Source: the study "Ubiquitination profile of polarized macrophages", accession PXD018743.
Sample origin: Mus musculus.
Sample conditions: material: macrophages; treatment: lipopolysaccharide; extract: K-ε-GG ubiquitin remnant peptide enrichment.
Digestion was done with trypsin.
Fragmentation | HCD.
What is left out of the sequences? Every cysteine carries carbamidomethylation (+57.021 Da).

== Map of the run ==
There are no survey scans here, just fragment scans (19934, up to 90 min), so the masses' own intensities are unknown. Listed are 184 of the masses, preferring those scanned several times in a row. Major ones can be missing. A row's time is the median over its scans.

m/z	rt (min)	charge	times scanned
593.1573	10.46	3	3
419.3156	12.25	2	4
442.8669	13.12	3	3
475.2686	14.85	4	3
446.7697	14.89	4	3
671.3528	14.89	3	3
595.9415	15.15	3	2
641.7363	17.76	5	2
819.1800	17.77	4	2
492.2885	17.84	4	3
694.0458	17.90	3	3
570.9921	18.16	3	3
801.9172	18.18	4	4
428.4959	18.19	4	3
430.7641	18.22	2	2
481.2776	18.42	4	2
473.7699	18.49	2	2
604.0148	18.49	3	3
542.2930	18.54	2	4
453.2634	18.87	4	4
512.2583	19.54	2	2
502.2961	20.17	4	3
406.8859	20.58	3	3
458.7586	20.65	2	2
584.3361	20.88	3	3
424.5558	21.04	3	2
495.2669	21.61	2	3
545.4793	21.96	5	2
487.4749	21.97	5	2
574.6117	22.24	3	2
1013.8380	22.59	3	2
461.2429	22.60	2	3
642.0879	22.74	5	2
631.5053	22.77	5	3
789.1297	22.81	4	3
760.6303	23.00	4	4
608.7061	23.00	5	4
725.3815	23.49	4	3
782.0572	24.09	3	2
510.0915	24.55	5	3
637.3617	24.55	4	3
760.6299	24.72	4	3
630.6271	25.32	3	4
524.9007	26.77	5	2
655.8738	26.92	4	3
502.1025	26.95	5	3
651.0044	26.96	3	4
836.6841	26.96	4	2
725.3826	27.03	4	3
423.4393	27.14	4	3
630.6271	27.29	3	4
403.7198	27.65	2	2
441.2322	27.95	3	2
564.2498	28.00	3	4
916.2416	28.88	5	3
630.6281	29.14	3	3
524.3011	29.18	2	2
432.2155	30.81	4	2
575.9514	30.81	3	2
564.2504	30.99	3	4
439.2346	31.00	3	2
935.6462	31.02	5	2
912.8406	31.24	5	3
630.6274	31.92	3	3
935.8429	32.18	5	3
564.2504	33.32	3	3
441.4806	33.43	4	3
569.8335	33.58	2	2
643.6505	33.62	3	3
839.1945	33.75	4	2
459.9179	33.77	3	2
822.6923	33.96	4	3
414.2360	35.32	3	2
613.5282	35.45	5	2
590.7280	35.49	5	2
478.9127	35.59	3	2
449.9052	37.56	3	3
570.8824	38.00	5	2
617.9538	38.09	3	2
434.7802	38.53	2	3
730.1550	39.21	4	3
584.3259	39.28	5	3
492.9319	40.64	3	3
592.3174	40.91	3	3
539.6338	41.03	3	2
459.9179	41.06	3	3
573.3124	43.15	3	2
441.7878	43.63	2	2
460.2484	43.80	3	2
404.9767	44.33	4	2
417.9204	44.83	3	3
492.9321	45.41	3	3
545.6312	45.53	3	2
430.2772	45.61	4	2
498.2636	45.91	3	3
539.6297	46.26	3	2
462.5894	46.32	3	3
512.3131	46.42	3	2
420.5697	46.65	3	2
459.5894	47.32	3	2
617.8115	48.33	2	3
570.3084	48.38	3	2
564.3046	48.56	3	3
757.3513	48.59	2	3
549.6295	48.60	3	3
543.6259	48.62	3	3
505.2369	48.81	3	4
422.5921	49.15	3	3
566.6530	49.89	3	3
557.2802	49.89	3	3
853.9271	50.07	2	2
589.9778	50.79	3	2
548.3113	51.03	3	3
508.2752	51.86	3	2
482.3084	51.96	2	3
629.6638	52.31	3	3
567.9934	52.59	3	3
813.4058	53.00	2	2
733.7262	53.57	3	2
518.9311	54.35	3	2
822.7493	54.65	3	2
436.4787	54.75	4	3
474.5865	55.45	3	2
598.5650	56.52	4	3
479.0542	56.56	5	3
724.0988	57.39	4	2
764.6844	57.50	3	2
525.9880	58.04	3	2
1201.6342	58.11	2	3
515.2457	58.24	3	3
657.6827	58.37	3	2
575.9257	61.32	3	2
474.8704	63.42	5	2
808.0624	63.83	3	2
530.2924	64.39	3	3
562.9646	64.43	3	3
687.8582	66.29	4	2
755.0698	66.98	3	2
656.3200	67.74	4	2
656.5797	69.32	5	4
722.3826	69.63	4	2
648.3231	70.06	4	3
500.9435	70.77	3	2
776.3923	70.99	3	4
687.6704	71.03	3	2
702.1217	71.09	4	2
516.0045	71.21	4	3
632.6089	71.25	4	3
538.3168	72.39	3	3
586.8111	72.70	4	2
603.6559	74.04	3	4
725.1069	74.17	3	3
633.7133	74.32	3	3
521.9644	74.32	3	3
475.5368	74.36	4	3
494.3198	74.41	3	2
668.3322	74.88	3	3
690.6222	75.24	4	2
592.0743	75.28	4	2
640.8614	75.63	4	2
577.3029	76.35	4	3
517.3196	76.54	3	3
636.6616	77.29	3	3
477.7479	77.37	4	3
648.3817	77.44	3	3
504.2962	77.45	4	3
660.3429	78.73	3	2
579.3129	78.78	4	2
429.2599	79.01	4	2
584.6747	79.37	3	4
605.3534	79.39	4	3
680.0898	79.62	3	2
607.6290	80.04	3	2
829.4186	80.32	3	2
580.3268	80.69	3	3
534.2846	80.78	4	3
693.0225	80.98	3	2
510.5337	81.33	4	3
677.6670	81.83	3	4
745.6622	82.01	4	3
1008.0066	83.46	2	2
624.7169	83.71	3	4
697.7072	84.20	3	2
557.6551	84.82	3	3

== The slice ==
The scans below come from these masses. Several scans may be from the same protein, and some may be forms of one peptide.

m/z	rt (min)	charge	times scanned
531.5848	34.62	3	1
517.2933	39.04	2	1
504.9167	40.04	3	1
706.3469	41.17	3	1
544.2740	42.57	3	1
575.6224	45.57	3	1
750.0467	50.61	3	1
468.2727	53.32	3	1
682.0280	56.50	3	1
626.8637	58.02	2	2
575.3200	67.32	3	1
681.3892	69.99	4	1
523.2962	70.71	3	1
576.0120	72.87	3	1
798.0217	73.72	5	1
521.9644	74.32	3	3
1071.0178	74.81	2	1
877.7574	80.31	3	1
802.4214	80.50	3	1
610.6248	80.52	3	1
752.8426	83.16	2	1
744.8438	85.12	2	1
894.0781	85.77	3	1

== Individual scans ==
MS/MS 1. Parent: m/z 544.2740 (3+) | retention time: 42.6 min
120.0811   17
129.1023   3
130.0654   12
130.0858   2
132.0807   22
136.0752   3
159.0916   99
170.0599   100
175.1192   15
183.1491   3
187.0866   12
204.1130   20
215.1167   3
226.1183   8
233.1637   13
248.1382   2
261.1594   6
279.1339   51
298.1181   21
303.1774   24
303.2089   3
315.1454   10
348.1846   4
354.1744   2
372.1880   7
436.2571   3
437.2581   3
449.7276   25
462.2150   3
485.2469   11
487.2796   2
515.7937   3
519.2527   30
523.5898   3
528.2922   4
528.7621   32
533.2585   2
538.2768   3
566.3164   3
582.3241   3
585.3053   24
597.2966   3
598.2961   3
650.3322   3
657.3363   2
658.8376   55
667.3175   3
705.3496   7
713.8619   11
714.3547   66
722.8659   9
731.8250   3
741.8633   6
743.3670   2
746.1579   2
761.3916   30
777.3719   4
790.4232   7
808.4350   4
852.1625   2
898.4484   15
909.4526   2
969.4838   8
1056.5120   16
ID: WQFLSAHK[+114.0429]SEQR 99%
Protein: E3 ubiquitin-protein ligase RNF213 (Rnf213, E9Q555)
Explained peaks:
mz,ion
120.08,immonium F
159.09,immonium W
175.12,y1
233.16,internal FL-28
261.16,internal FL
298.12,b2-17
303.18,y2
315.15,b2
449.73,y6^2
462.22,b3
485.25,y7^2
519.25,y4
528.76,y8^2
538.28,p-18^3
585.31,y9^2
650.33,y10-17^2
658.84,y10^2
713.86,y11-18^2
714.35,y11-17^2
722.87,y11^2
761.39,y5
898.45,y6
969.48,y7
1056.51,y8

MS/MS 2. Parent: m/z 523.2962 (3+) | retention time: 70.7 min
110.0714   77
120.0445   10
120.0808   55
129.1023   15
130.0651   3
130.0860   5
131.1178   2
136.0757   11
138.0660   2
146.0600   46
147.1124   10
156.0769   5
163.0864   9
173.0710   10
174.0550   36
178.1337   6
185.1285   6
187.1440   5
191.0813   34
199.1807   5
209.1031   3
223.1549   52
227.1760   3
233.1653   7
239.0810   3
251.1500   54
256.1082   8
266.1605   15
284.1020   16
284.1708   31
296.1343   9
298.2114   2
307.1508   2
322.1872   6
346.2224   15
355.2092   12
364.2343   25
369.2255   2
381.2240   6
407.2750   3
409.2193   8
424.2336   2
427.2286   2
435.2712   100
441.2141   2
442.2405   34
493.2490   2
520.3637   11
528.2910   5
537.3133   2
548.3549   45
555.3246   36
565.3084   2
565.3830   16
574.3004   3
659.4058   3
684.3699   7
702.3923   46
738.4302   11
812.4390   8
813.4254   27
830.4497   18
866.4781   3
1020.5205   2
ID: HIIALW[+3.9949]QFLSAHK 90%
Protein: E3 ubiquitin-protein ligase RNF213 (Rnf213, E9Q555)
Explained peaks:
mz,ion
110.07,immonium H
120.08,immonium F
129.10,y1-18
130.09,y1-17
147.11,y1
185.13,internal IA
199.18,internal II-28
209.10,internal AH
223.15,a2
227.18,internal II
251.15,b2
266.16,y2-18
284.17,y2
296.13,internal SAH
298.21,internal IIA
346.22,b3-18
355.21,y3
364.23,b3
407.28,a4
409.22,internal LSAH
424.23,y4-18
435.27,b4
442.24,y4
520.36,a5
537.31,y5-18
548.35,b5
555.32,y5
702.39,y6
738.43,b6
812.44,y7-18
813.43,y7-17
830.45,y7
1020.52,y8

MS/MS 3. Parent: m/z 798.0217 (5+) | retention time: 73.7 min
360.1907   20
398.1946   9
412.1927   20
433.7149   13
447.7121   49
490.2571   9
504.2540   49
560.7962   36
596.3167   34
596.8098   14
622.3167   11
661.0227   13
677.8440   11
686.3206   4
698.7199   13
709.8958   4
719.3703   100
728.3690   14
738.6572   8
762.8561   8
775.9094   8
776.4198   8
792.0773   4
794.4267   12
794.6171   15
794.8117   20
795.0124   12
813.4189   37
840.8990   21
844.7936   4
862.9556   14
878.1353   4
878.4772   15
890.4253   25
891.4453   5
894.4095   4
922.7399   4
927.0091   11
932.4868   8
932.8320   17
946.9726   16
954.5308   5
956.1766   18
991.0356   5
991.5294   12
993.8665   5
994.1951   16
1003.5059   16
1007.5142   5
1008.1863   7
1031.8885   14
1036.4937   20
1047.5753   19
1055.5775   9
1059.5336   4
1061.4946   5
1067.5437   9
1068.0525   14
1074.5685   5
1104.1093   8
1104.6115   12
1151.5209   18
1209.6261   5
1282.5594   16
ID: NGQTREHALLAYTLGVKQLIVGVNKMDSTEPPYSQK 99%
Protein: Elongation factor 1-alpha 1 (Eef1a1, P10126)
Explained peaks:
mz,ion
360.19,y6^2
412.19,b7^2
447.71,b8^2
504.25,b9^2
560.80,b10^2
596.32,b11^2
622.32,y5
661.02,b18^3
677.84,b12^2
686.32,b6
698.72,b19^3
719.37,y6
728.37,b13^2
762.86,y13^2
775.91,b14-18^2
794.43,p-18^5
794.62,p-17^5
794.81,p-17^5 isotope
795.01,p-17^5 2nd isotope
813.42,b15^2
840.90,y15^2
862.96,b16^2
878.14,y24^3
890.43,y16^2
894.41,b8
927.01,b17^2
932.49,y25^3
946.97,y17^2
956.18,y26^3
991.04,b18^2
993.87,y27^3
994.20,y27^3 isotope
1003.51,y18^2
1036.49,y9
1047.58,b19^2
1067.54,y19^2
1068.05,y19^2 isotope
1104.11,b20^2
1104.61,b20^2 isotope
1151.52,y10
1209.63,y22^2
1282.56,y11

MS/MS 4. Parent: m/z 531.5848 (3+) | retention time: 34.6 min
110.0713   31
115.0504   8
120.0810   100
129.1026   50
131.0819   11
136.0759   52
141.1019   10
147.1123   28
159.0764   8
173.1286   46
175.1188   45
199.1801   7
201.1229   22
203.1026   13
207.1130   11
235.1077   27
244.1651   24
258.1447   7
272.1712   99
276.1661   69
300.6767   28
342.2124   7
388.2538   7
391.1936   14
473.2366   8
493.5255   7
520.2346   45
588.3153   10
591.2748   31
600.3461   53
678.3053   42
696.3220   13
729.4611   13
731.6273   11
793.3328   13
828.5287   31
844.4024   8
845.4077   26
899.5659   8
ID: TEK[+114.0429]VDLDSAEDTR 99%
Protein: DENN domain-containing protein 4C (Dennd4c, A6H8H2)
Explained peaks:
mz,ion
175.12,y1
203.10,a2
276.17,y2
391.19,y3
473.24,b3
520.23,y4
591.27,y5
678.31,y6
793.33,y7

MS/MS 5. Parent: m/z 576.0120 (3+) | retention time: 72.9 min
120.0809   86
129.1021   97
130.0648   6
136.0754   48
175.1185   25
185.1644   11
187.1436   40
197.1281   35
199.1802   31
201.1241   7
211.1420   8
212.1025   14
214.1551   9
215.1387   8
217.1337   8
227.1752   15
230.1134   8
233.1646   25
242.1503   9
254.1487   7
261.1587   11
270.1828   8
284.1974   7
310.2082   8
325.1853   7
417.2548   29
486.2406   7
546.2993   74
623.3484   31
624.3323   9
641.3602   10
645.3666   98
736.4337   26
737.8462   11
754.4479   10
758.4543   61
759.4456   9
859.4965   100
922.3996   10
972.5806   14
ID: QLTQLGLLTLVEK[+114.0429]R 99%
Protein: DENN domain-containing protein 4C (Dennd4c, A6H8H2)
Explained peaks:
mz,ion
175.12,y1
187.14,internal LT-28
197.13,internal LT-18
199.18,internal LL-28
212.10,internal TQ-18
214.16,a2
215.14,internal LT
227.18,internal LL
230.11,internal TQ
242.15,b2
284.20,internal LGL
325.19,b3-18
417.25,y2
546.30,y3
623.35,b6-18
624.33,b6-17
641.36,b6
645.37,y4
736.43,b7-18
754.45,b7
758.45,y5
859.50,y6
972.58,y7

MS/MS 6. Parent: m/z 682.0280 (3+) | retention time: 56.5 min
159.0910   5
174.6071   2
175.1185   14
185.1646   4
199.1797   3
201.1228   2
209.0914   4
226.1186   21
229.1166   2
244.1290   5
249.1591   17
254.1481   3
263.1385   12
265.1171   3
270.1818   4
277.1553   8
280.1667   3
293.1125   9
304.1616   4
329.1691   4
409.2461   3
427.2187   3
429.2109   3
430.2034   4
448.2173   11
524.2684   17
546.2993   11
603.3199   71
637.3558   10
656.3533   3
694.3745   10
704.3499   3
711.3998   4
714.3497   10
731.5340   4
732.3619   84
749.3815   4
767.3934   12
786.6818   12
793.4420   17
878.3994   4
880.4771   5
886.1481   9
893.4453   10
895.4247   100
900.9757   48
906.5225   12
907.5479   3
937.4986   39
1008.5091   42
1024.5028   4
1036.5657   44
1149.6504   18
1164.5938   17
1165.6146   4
ID: DKPPLTDIGVLYEGK[+114.0429]ER 99%
Protein: DENN domain-containing protein 4C (Dennd4c, A6H8H2)
Explained peaks:
mz,ion
175.12,y1
201.12,internal DI-28
226.12,b2-18
229.12,internal DI
244.13,b2
249.16,internal LY-28
265.12,internal YE-28
270.18,internal IGV
277.16,internal LY
293.11,internal YE
304.16,y2
409.25,internal PPLT
427.22,internal PLTD
429.21,internal EGK[+114.0429]
448.22,y6^2
524.27,internal PPLTD
546.30,y3
603.32,y4
637.36,internal PPLTDI
714.35,y5-18
732.36,y5
749.38,b7-18
767.39,b7
878.40,y6-17
880.48,b8
895.42,y6
900.98,y15^2
937.50,b9
1008.51,y7
1036.57,b10
1149.65,b11
1164.59,y9

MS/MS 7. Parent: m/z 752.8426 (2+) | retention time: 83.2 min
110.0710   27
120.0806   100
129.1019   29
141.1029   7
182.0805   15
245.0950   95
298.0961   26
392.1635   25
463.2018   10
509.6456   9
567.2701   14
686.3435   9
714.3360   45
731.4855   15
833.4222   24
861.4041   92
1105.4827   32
ID: HCLGVFFPM[+15.9949]FAY 95%
Protein: Non-SMC condensin I complex, subunit G (Ncapg, E9PWG6)
Explained peaks:
mz,ion
110.07,immonium H
120.08,immonium F
182.08,y1
245.10,internal PM[+15.9949]
298.10,b2
392.16,internal FPM[+15.9949]
463.20,internal PM[+15.9949]FA
567.27,b5
686.34,a6
714.34,b6
861.40,b7
1105.48,b9

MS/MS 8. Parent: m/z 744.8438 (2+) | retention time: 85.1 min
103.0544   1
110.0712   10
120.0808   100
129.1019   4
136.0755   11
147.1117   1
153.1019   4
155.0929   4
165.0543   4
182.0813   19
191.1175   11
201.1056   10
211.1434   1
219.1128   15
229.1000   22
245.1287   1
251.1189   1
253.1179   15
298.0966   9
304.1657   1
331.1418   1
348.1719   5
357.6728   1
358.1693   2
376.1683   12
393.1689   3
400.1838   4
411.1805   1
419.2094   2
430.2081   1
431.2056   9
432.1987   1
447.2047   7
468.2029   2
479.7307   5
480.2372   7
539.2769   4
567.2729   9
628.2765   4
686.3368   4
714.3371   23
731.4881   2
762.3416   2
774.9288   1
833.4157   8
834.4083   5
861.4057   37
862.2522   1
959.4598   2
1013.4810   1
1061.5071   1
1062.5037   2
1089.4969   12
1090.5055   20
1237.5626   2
Compared with scan 7, this peptide measures about 16.00 Da lighter. The peaks in common include that scan's b2, b5, b6, b7 and y1. Shifted by that mass: scan 7's b9 to 1089.50.
ID: HCLGVFFPMFAY 99%
Protein: Non-SMC condensin I complex, subunit G (Ncapg, E9PWG6)
Explained peaks:
mz,ion
110.07,immonium H
120.08,immonium F
136.08,immonium Y
182.08,y1
191.12,internal FA-28
201.11,internal PM-28
219.11,internal FA
229.10,internal PM
245.13,internal FP
253.12,y2
298.10,b2
304.17,internal GVF
331.14,internal CLG
357.67,b6^2
376.17,internal FPM
393.17,b3-18
400.18,y3
411.18,b3
430.21,internal CLGV
431.21,b7^2
447.20,internal PMFA
468.20,b4
479.73,b8^2
539.28,a5
567.27,b5
628.28,y5
714.34,b6
833.42,a7
861.41,b7
1061.51,a9
1089.50,b9

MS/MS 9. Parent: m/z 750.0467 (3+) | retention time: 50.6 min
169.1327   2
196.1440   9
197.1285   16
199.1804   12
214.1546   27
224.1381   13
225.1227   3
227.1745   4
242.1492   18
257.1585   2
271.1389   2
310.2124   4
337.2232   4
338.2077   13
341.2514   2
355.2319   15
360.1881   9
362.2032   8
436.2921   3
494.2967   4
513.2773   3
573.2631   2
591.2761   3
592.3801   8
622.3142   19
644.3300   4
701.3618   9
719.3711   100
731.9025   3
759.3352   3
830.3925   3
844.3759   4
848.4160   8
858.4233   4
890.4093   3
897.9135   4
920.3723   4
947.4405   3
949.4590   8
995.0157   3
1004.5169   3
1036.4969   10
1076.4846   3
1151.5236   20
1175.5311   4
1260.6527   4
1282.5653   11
Against scan 3, this peptide measures about 1737.95 Da lighter. The peaks in common include that scan's y5, y6, y6^2, y9, y10 and y11.
ID: QLIVGVNK[+114.0429]MDSTEPPYSQK 99%
Protein: Elongation factor 1-alpha 1 (Eef1a1, P10126)
Explained peaks:
mz,ion
199.18,internal LI-28
214.15,a2
224.14,b2-18
225.12,b2-17
227.17,internal LI
242.15,b2
257.16,y2-18
271.14,internal GVN
337.22,b3-18
338.21,b3-17
355.23,b3
360.19,y6^2
362.20,y3
436.29,b4-18
494.30,b5-17
513.28,internal GVNK[+114.0429]
573.26,internal PPYSQ
592.38,b6-18
622.31,y5
701.36,y6-18
719.37,y6
830.39,y7-18
848.42,y7
897.91,y15^2
947.44,y16^2
949.46,y8
1036.50,y9
1151.52,y10
1282.57,y11

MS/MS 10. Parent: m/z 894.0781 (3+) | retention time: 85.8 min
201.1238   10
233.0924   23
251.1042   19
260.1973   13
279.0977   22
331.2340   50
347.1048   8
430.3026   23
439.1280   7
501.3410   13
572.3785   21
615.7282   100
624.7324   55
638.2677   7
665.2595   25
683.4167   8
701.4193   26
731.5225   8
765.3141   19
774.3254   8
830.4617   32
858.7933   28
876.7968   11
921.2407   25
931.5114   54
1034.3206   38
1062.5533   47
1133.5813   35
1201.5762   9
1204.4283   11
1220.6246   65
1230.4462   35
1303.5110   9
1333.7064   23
ID: unidentified

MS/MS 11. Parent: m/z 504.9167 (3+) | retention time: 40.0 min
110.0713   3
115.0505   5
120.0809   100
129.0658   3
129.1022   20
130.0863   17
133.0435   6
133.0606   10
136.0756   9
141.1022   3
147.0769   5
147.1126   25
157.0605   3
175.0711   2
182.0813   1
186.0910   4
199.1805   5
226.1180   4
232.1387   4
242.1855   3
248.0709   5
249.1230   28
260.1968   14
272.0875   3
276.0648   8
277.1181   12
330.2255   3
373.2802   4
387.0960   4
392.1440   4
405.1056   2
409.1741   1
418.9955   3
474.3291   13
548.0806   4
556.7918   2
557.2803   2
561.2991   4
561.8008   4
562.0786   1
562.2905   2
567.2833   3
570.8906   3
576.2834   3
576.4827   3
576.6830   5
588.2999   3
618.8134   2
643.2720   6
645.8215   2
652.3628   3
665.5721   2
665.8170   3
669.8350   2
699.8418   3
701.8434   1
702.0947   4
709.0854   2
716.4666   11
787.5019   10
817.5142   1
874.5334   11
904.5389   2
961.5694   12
ID: FEDCSSAK[+114.0429]TILK 99%
Protein: ATP-dependent RNA helicase DHX15 (Dhx15, O35286)
Explained peaks:
mz,ion
120.08,immonium F
129.10,y1-18
130.09,y1-17
133.04,immonium C(cam)
147.08,internal SS-28
147.11,y1
157.06,internal SS-18
175.07,internal SS
242.19,y2-18
248.07,internal CS
249.12,a2
260.20,y2
276.06,internal DC
277.12,b2
373.28,y3
387.10,internal EDC-18
392.14,b3
405.11,internal EDC
474.33,y4
561.30,y9^2
561.80,y9^2 isotope
618.81,y10^2
716.47,y5
787.50,y6
874.53,y7
961.57,y8

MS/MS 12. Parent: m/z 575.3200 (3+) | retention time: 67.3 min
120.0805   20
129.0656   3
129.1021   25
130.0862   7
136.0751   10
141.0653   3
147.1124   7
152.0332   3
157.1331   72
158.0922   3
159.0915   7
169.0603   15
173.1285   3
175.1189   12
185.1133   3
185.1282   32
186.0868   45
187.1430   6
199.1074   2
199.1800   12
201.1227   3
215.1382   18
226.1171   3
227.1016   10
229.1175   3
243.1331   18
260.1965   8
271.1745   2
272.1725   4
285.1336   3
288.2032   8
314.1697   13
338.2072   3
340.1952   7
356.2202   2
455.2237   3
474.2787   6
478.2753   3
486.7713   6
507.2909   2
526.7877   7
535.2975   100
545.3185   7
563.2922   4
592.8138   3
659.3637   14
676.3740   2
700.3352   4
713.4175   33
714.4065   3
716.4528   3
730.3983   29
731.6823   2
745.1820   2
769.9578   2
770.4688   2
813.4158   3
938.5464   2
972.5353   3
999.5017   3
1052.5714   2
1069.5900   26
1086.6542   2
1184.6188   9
ID: AIELLDPK[+114.0429]ANAWIR 99%
Protein: E3 ubiquitin-protein ligase NEURL3 (Neurl3, Q8CJC5)
Explained peaks:
mz,ion
157.13,a2
158.09,y1-17
159.09,immonium W
175.12,y1
185.13,b2
186.09,internal AN
201.12,internal LD-28
215.14,internal IE-28
229.12,internal LD
243.13,internal IE
271.17,y2-17
288.20,y2
314.17,b3
338.21,internal IEL-18
340.20,internal PK[+114.0429]
356.22,internal IEL
455.22,internal DPK[+114.0429]
474.28,y3
486.77,y7^2
526.79,y8-17^2
535.30,y8^2
545.32,y4
592.81,y9^2
659.36,y5
730.40,y6
972.54,y7
1052.57,y8-17
1069.59,y8
1184.62,y9

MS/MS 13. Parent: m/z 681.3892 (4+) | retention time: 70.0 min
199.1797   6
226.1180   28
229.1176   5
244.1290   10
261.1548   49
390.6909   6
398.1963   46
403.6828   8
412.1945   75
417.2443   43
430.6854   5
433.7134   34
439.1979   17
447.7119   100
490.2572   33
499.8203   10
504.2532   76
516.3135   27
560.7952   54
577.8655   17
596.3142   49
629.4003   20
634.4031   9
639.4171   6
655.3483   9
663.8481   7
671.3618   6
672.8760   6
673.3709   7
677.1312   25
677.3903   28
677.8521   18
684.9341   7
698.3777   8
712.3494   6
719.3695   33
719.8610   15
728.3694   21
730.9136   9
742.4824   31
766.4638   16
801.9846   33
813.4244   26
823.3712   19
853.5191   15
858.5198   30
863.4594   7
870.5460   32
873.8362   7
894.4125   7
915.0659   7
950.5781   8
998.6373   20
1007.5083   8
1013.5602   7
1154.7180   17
Relative to scan 3, this peptide measures about 1263.54 Da lighter. Shared peaks include scan 3's b8, b8^2, b9^2, b10^2, b11^2, b12^2, b13^2 and b15^2. Moved by the same mass, divided by the ion's charge: that scan's y22^2 to 577.87 (y11^2 here).
ID: NGQTREHALLAYTLGVKQLIVGVNK 99%
Protein: Elongation factor 1-alpha 1 (Eef1a1, P10126) (or a close relative)
Explained peaks:
mz,ion
244.13,y2-17
261.15,y2
403.68,b7-17^2
412.19,b7^2
417.24,y4
439.20,b8-17^2
447.71,b8^2
499.82,y9^2
504.25,b9^2
516.31,y5
560.80,b10^2
577.87,y11^2
596.31,b11^2
629.40,y6
634.40,y12^2
677.13,p-17^4
677.85,b12^2
684.93,y13^2
719.37,b13-18^2
719.86,b13-17^2
728.37,b13^2
742.48,y7
766.46,y14^2
801.98,y15^2
813.42,b15^2
823.37,b7
853.52,y8-17
858.52,y16^2
870.55,y8
894.41,b8
915.07,y17^2
950.58,y18^2
998.64,y9
1007.51,b9
1154.72,y11

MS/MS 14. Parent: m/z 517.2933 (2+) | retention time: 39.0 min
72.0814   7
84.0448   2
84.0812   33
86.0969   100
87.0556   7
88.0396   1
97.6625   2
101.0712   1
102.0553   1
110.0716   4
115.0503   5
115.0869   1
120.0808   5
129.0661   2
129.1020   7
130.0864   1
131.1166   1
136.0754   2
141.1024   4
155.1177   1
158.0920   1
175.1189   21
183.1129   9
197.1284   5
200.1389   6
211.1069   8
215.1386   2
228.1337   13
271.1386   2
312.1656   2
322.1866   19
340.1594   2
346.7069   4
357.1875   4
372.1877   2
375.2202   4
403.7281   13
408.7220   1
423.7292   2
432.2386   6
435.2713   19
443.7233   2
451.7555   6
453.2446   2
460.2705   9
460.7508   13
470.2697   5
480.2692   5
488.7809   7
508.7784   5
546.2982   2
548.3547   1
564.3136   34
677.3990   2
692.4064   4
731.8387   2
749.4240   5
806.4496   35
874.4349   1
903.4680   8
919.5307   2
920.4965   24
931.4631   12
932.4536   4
ID: LNK[+114.0429]ELFR 99%
Protein: E3 ubiquitin-protein ligase RNF213 (Rnf213, E9Q555)
Explained peaks:
mz,ion
84.04,immonium E-18
86.10,immonium L/I
87.06,immonium N
102.06,immonium E
120.08,immonium F
158.09,y1-17
175.12,y1
200.14,a2
211.11,b2-17
228.13,b2
322.19,y2
357.19,internal NK[+114.0429]
372.19,internal K[+114.0429]E
403.73,y5^2
435.27,y3
453.24,b3-17
460.75,y6^2
470.27,b3
508.78,p-17^2
546.30,y4-18
564.31,y4
806.45,y5
903.47,y6-17
920.50,y6

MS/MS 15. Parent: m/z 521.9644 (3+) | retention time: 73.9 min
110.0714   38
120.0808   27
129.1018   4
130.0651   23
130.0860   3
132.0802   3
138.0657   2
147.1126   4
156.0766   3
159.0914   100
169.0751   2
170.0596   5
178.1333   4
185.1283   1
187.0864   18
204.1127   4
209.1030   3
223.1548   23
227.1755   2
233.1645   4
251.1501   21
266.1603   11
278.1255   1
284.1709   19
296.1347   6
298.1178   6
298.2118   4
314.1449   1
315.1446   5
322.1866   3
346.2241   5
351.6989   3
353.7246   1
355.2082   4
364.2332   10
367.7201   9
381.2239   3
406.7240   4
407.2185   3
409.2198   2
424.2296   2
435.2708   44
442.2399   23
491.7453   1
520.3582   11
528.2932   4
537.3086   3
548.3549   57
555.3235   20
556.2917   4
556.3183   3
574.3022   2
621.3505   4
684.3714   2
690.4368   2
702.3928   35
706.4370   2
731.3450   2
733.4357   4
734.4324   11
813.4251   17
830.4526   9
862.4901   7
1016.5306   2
Against scan 2, the neutral mass is about 4.00 Da lighter. Recurring here: that scan's b5, y1, y2, y3, y4, y5, y6 and y7. Shifted by that mass: scan 2's b6 to 734.43, y8 to 1016.53.
ID: HIIALWQFLSAHK 99%
Protein: E3 ubiquitin-protein ligase RNF213 (Rnf213, E9Q555)
Explained peaks:
mz,ion
110.07,immonium H
120.08,immonium F
129.10,y1-18
130.09,y1-17
147.11,y1
159.09,immonium W
185.13,internal IA
209.10,internal AH
223.15,a2
227.18,internal II
251.15,b2
266.16,y2-18
278.13,internal SAH-18
284.17,y2
296.13,internal SAH
298.21,internal IIA
315.14,internal WQ
346.22,b3-18
351.70,y6^2
355.21,y3
364.23,b3
367.72,b6^2
406.72,y7-18^2
407.22,y7-17^2
409.22,internal LSAH
424.23,y4-18
435.27,b4
442.24,y4
520.36,a5
537.31,y5-18
548.35,b5
555.32,y5
702.39,y6
706.44,a6
734.43,b6
813.43,y7-17
830.45,y7
862.49,b7
1016.53,y8

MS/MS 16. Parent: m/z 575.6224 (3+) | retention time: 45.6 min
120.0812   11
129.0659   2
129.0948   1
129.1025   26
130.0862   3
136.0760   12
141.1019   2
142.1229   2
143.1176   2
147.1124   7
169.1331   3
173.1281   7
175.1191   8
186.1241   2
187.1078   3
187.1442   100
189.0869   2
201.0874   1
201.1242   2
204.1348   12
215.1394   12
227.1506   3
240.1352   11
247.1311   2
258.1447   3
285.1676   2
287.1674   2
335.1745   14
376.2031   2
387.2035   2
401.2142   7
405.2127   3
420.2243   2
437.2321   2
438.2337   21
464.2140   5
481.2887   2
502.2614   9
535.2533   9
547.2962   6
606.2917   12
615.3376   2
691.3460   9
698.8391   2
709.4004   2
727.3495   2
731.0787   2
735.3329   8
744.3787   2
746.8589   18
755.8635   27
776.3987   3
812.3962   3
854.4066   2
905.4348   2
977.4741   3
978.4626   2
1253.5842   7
ID: TIEKFEK[+114.0429]EAAEMGK 98%
Protein: Elongation factor 1-alpha 1 (Eef1a1, P10126) (or a close relative)
Explained peaks:
mz,ion
120.08,immonium F
129.10,y1-18
130.09,y1-17
147.11,y1
186.12,y2-18
187.11,y2-17
187.14,a2
201.09,internal EA
204.13,y2
215.14,b2
240.14,internal EK-18
258.14,internal EK
335.17,y3
387.20,internal EKF-18
405.21,internal EKF
464.21,y4
535.25,y5
606.29,y6
691.35,y11^2
735.33,y7
746.86,y12-18^2
755.86,y12^2
812.40,y13^2
977.47,y8
1253.58,y10

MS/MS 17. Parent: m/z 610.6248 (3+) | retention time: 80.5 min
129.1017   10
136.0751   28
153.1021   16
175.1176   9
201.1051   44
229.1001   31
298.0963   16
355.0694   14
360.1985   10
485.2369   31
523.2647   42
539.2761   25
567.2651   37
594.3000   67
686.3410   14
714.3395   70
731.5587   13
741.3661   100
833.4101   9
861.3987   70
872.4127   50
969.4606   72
Relative to scan 8, this peptide measures about 341.18 Da heavier. Shared peaks include that scan's b2, b5, b6 and b7. Moved by the same mass: scan 8's y1 to 523.26 (y4 here), y2 to 594.30 (y5 here), y3 to 741.37 (y6 here), y5 to 969.46 (y8 here).
ID: HCLGVFFPMFAYANR 99%
Protein: Non-SMC condensin I complex, subunit G (Ncapg, E9PWG6)
Explained peaks:
mz,ion
136.08,immonium Y
175.12,y1
201.11,internal PM-28
229.10,internal PM
298.10,b2
360.20,y3
485.24,y8^2
523.26,y4
539.28,a5
567.27,b5
594.30,y5
686.34,a6
714.34,b6
741.37,y6
833.41,a7
861.40,b7
872.41,y7
969.46,y8

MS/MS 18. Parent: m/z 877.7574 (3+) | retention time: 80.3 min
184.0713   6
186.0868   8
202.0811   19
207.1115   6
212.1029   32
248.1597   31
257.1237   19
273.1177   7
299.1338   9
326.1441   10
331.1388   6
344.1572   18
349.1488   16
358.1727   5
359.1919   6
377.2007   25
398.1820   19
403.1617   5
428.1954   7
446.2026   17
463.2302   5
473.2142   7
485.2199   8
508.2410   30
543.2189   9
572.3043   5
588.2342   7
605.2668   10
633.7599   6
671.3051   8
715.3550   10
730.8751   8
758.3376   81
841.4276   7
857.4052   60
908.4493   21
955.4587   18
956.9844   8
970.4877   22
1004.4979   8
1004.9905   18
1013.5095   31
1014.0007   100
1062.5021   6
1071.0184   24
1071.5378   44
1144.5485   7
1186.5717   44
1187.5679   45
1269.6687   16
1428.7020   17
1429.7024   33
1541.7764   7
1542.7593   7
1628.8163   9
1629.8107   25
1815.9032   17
ID: AANSFNPNWSLK[+114.0429]DTLVSYMETK via the M+1 peak 90%; alternatively AANSFNPN[+0.9840]WSLK[+114.0429]DTLVSYMETK 5%
Protein: E3 ubiquitin-protein ligase RNF213 (Rnf213, E9Q555)
Explained peaks for the first candidate:
mz,ion
184.07,internal NS-18
186.09,internal AN
202.08,internal NS
212.10,internal NP
248.16,y2
257.12,b3
273.12,internal ANS
326.14,b4-18
331.14,internal NSF-18
344.16,b4
349.15,internal NSF
358.17,internal K[+114.0429]D
359.19,y3-18
377.20,y3
398.18,internal PNW
446.20,internal SFNP
473.21,b5-18
508.24,y4
572.30,internal LK[+114.0429]DT
588.23,b6-17
605.27,b6
671.31,y5
758.34,y6
857.41,y7
970.49,y8
1004.50,y16-18^2
1004.99,y16-17^2
1071.54,y9
1186.57,y10
1187.57,y19^2
1428.70,y11
1429.70,y11 isotope
1541.78,y12
1628.82,y13
1629.81,y13 isotope

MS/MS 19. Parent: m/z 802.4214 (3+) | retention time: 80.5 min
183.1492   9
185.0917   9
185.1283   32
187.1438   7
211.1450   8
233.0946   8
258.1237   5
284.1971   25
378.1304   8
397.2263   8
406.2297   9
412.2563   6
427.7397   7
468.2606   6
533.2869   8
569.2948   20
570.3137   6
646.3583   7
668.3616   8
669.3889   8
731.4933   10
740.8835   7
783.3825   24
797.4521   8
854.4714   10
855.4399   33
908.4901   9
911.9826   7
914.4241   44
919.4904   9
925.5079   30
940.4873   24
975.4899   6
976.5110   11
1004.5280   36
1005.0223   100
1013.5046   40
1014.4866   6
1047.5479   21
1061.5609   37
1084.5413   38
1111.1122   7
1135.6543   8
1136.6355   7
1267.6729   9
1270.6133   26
ID: K[+114.0429]DVLVQGAPLWAVMDVYGTTK 99%
Protein: E3 ubiquitin-protein ligase NEURL3 (Neurl3, Q8CJC5)
Explained peaks:
mz,ion
397.23,internal PLW
406.23,y4
427.74,b7^2
468.26,internal APLW
569.29,y5
570.31,b4
668.36,y6
669.39,b5
740.88,y13^2
783.38,y7
797.45,b6
854.47,b7
908.49,b8-17
914.42,y8
925.51,b8
1013.50,y9
1084.54,y10
1135.65,b10
1270.61,y11

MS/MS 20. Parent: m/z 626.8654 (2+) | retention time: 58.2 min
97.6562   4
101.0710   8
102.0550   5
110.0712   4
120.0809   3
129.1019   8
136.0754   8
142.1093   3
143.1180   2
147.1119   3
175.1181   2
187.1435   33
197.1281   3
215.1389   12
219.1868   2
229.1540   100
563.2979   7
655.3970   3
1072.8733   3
ID: unidentified

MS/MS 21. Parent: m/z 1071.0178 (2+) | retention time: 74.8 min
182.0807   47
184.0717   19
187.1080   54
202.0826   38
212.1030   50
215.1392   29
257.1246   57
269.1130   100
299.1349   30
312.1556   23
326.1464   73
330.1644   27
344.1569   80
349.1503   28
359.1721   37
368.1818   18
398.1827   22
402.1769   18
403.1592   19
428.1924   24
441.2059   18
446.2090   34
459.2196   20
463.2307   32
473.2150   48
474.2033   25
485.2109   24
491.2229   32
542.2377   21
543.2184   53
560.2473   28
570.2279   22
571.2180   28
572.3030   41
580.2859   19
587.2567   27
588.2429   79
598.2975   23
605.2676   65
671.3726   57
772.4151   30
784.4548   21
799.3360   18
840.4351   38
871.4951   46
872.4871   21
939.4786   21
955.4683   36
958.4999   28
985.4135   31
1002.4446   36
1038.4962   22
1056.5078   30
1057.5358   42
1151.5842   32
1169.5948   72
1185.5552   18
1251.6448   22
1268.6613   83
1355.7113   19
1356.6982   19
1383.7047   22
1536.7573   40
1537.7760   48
ID: AANSFNPNWSLK[+114.0429]DTLVSY 99%
Protein: E3 ubiquitin-protein ligase RNF213 (Rnf213, E9Q555)
Explained peaks:
mz,ion
182.08,y1
257.12,b3
269.11,y2
312.16,internal DTL-18
326.15,b4-18
330.16,internal DTL
344.16,b4
349.15,internal NSF
359.17,internal FNP
368.18,y3
398.18,internal PNW
441.21,internal K[+114.0429]DT-18
459.22,internal K[+114.0429]DT
463.23,a5
473.22,b5-18
474.20,b5-17
485.21,internal PNWS
491.22,b5
572.30,internal LK[+114.0429]DT
587.26,b6-18
588.24,b6-17
598.30,internal PNWSL
605.27,b6
799.34,b8-17
840.44,internal PNWSLK[+114.0429]
939.48,y7
985.41,b9-17
1002.44,b9
1536.76,y12

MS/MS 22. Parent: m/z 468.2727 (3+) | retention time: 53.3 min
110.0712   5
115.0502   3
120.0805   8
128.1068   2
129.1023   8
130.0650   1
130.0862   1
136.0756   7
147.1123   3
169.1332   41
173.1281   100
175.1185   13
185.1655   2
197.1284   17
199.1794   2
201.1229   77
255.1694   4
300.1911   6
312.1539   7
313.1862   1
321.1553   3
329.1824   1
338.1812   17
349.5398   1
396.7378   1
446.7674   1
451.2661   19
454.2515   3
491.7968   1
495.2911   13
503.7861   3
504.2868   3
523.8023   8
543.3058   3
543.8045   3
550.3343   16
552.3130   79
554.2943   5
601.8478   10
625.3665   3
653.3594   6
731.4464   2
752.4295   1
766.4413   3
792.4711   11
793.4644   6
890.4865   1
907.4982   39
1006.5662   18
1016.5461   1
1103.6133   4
ID: SLVPVDK[+114.0429]VIYR 99%
Protein: Nuclear antigen Sp100 (Sp100, Q8C405) (or a close relative)
Explained peaks:
mz,ion
136.08,immonium Y
169.13,internal VP-28
173.13,a2
175.12,y1
197.13,internal VP
201.12,b2
300.19,b3
312.15,internal PVD
321.16,y2-17
338.18,y2
396.74,y5^2
451.27,y3
454.25,y6^2
503.79,y7^2
504.29,y7^2 isotope
543.31,y8-18^2
543.80,y8-17^2
550.33,y4
552.31,y8^2
554.29,internal PVDK[+114.0429]
601.85,y9^2
653.36,internal PVDK[+114.0429]V
766.44,internal PVDK[+114.0429]VI
792.47,y5
907.50,y6
1006.57,y7
1103.61,y8

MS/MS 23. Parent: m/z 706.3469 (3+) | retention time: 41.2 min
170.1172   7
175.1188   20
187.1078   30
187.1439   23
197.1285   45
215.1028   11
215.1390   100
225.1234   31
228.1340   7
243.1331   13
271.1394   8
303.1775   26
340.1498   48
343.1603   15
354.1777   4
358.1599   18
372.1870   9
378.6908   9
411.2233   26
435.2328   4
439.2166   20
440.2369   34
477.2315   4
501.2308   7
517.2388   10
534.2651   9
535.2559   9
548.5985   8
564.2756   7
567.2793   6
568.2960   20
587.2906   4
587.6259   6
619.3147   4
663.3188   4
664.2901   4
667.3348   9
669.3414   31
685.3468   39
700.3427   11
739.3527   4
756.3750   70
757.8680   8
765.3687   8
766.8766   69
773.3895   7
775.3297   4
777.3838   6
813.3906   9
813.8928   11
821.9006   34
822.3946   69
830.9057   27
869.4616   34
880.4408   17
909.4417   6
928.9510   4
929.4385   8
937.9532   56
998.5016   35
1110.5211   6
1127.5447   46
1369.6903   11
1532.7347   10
ID: EIDVQYK[+114.0429]EELSTQHQR 99%
Protein: E3 ubiquitin-protein ligase RNF213 (Rnf213, E9Q555)
Explained peaks:
mz,ion
175.12,y1
187.11,internal DV-28
215.10,internal DV
215.14,a2
225.12,b2-18
228.13,internal VQ
243.13,b2
303.18,y2
340.15,b3-18
343.16,internal DVQ
354.18,internal K[+114.0429]E-18
358.16,b3
372.19,internal K[+114.0429]E
378.69,y6^2
435.23,y7^2
439.22,b4-18
440.24,y3
501.23,internal K[+114.0429]EE
534.27,internal QYK[+114.0429]
564.28,y9^2
567.28,b5-18
568.30,y4
664.29,internal YK[+114.0429]EE
669.34,y5
685.35,y10^2
700.34,p-18^3
739.35,y6-17
756.38,y6
757.87,y11-18^2
766.88,y11^2
821.90,y12-18^2
822.39,y12-17^2
830.91,y12^2
869.46,y7
880.44,y13^2
928.95,y14-18^2
929.44,y14-17^2
937.95,y14^2
998.50,y8
1110.52,y9-17
1127.54,y9
1369.69,y10
1532.73,y11

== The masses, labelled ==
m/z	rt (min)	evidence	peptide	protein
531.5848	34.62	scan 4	TEK[+114.0429]VDLDSAEDTR	Dennd4c
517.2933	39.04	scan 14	LNK[+114.0429]ELFR	Rnf213
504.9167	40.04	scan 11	FEDCSSAK[+114.0429]TILK	Dhx15
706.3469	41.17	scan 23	EIDVQYK[+114.0429]EELSTQHQR	Rnf213
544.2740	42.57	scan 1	WQFLSAHK[+114.0429]SEQR	Rnf213
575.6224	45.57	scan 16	TIEKFEK[+114.0429]EAAEMGK	Eef1a1 (or a close relative)
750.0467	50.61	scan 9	QLIVGVNK[+114.0429]MDSTEPPYSQK	Eef1a1
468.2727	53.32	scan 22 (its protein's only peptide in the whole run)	SLVPVDK[+114.0429]VIYR	Sp100 (or a close relative) (rests on one peptide)
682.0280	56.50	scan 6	DKPPLTDIGVLYEGK[+114.0429]ER	Dennd4c
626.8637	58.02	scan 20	unknown	-
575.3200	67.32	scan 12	AIELLDPK[+114.0429]ANAWIR	Neurl3
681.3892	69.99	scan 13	NGQTREHALLAYTLGVKQLIVGVNK	Eef1a1 (or a close relative)
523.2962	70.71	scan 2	HIIALW[+3.9949]QFLSAHK	Rnf213
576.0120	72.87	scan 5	QLTQLGLLTLVEK[+114.0429]R	Dennd4c
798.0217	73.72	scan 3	NGQTREHALLAYTLGVKQLIVGVNKMDSTEPPYSQK	Eef1a1
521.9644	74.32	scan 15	HIIALWQFLSAHK	Rnf213
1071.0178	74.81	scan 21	AANSFNPNWSLK[+114.0429]DTLVSY	Rnf213
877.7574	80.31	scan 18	AANSFNPNWSLK[+114.0429]DTLVSYMETK via the M+1 peak	Rnf213
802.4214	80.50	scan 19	K[+114.0429]DVLVQGAPLWAVMDVYGTTK	Neurl3
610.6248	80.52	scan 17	HCLGVFFPMFAYANR	Ncapg
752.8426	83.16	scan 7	HCLGVFFPM[+15.9949]FAY	Ncapg
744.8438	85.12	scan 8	HCLGVFFPMFAY	Ncapg
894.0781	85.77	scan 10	unknown	-

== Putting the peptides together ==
- Scans 1, 2, 14, 15, 18, 21 and 23: 6 peptides of E3 ubiquitin-protein ligase RNF213 (Rnf213, E9Q555). These scans cover residues 5017-5033, 5036-5058 and 5089-5110 of its 5148 residues.
- Scans 3, 9, 13 and 16: 4 peptides of Elongation factor 1-alpha 1 (Eef1a1, P10126). These scans cover residues 38-51 and 130-165 of its 462 residues. 2 of the peptides could also come from a close relative.
- Scans 4, 5 and 6: 3 peptides of DENN domain-containing protein 4C (Dennd4c, A6H8H2). These scans cover residues 94-110, 287-300 and 660-672 of its 1906 residues.
- Scans 7, 8 and 17: 2 peptides of Non-SMC condensin I complex, subunit G (Ncapg, E9PWG6). These scans cover residues 748-762 of its 1004 residues.
- Scans 12 and 19: 2 peptides of E3 ubiquitin-protein ligase NEURL3 (Neurl3, Q8CJC5). These scans cover residues 147-181 of its 254 residues.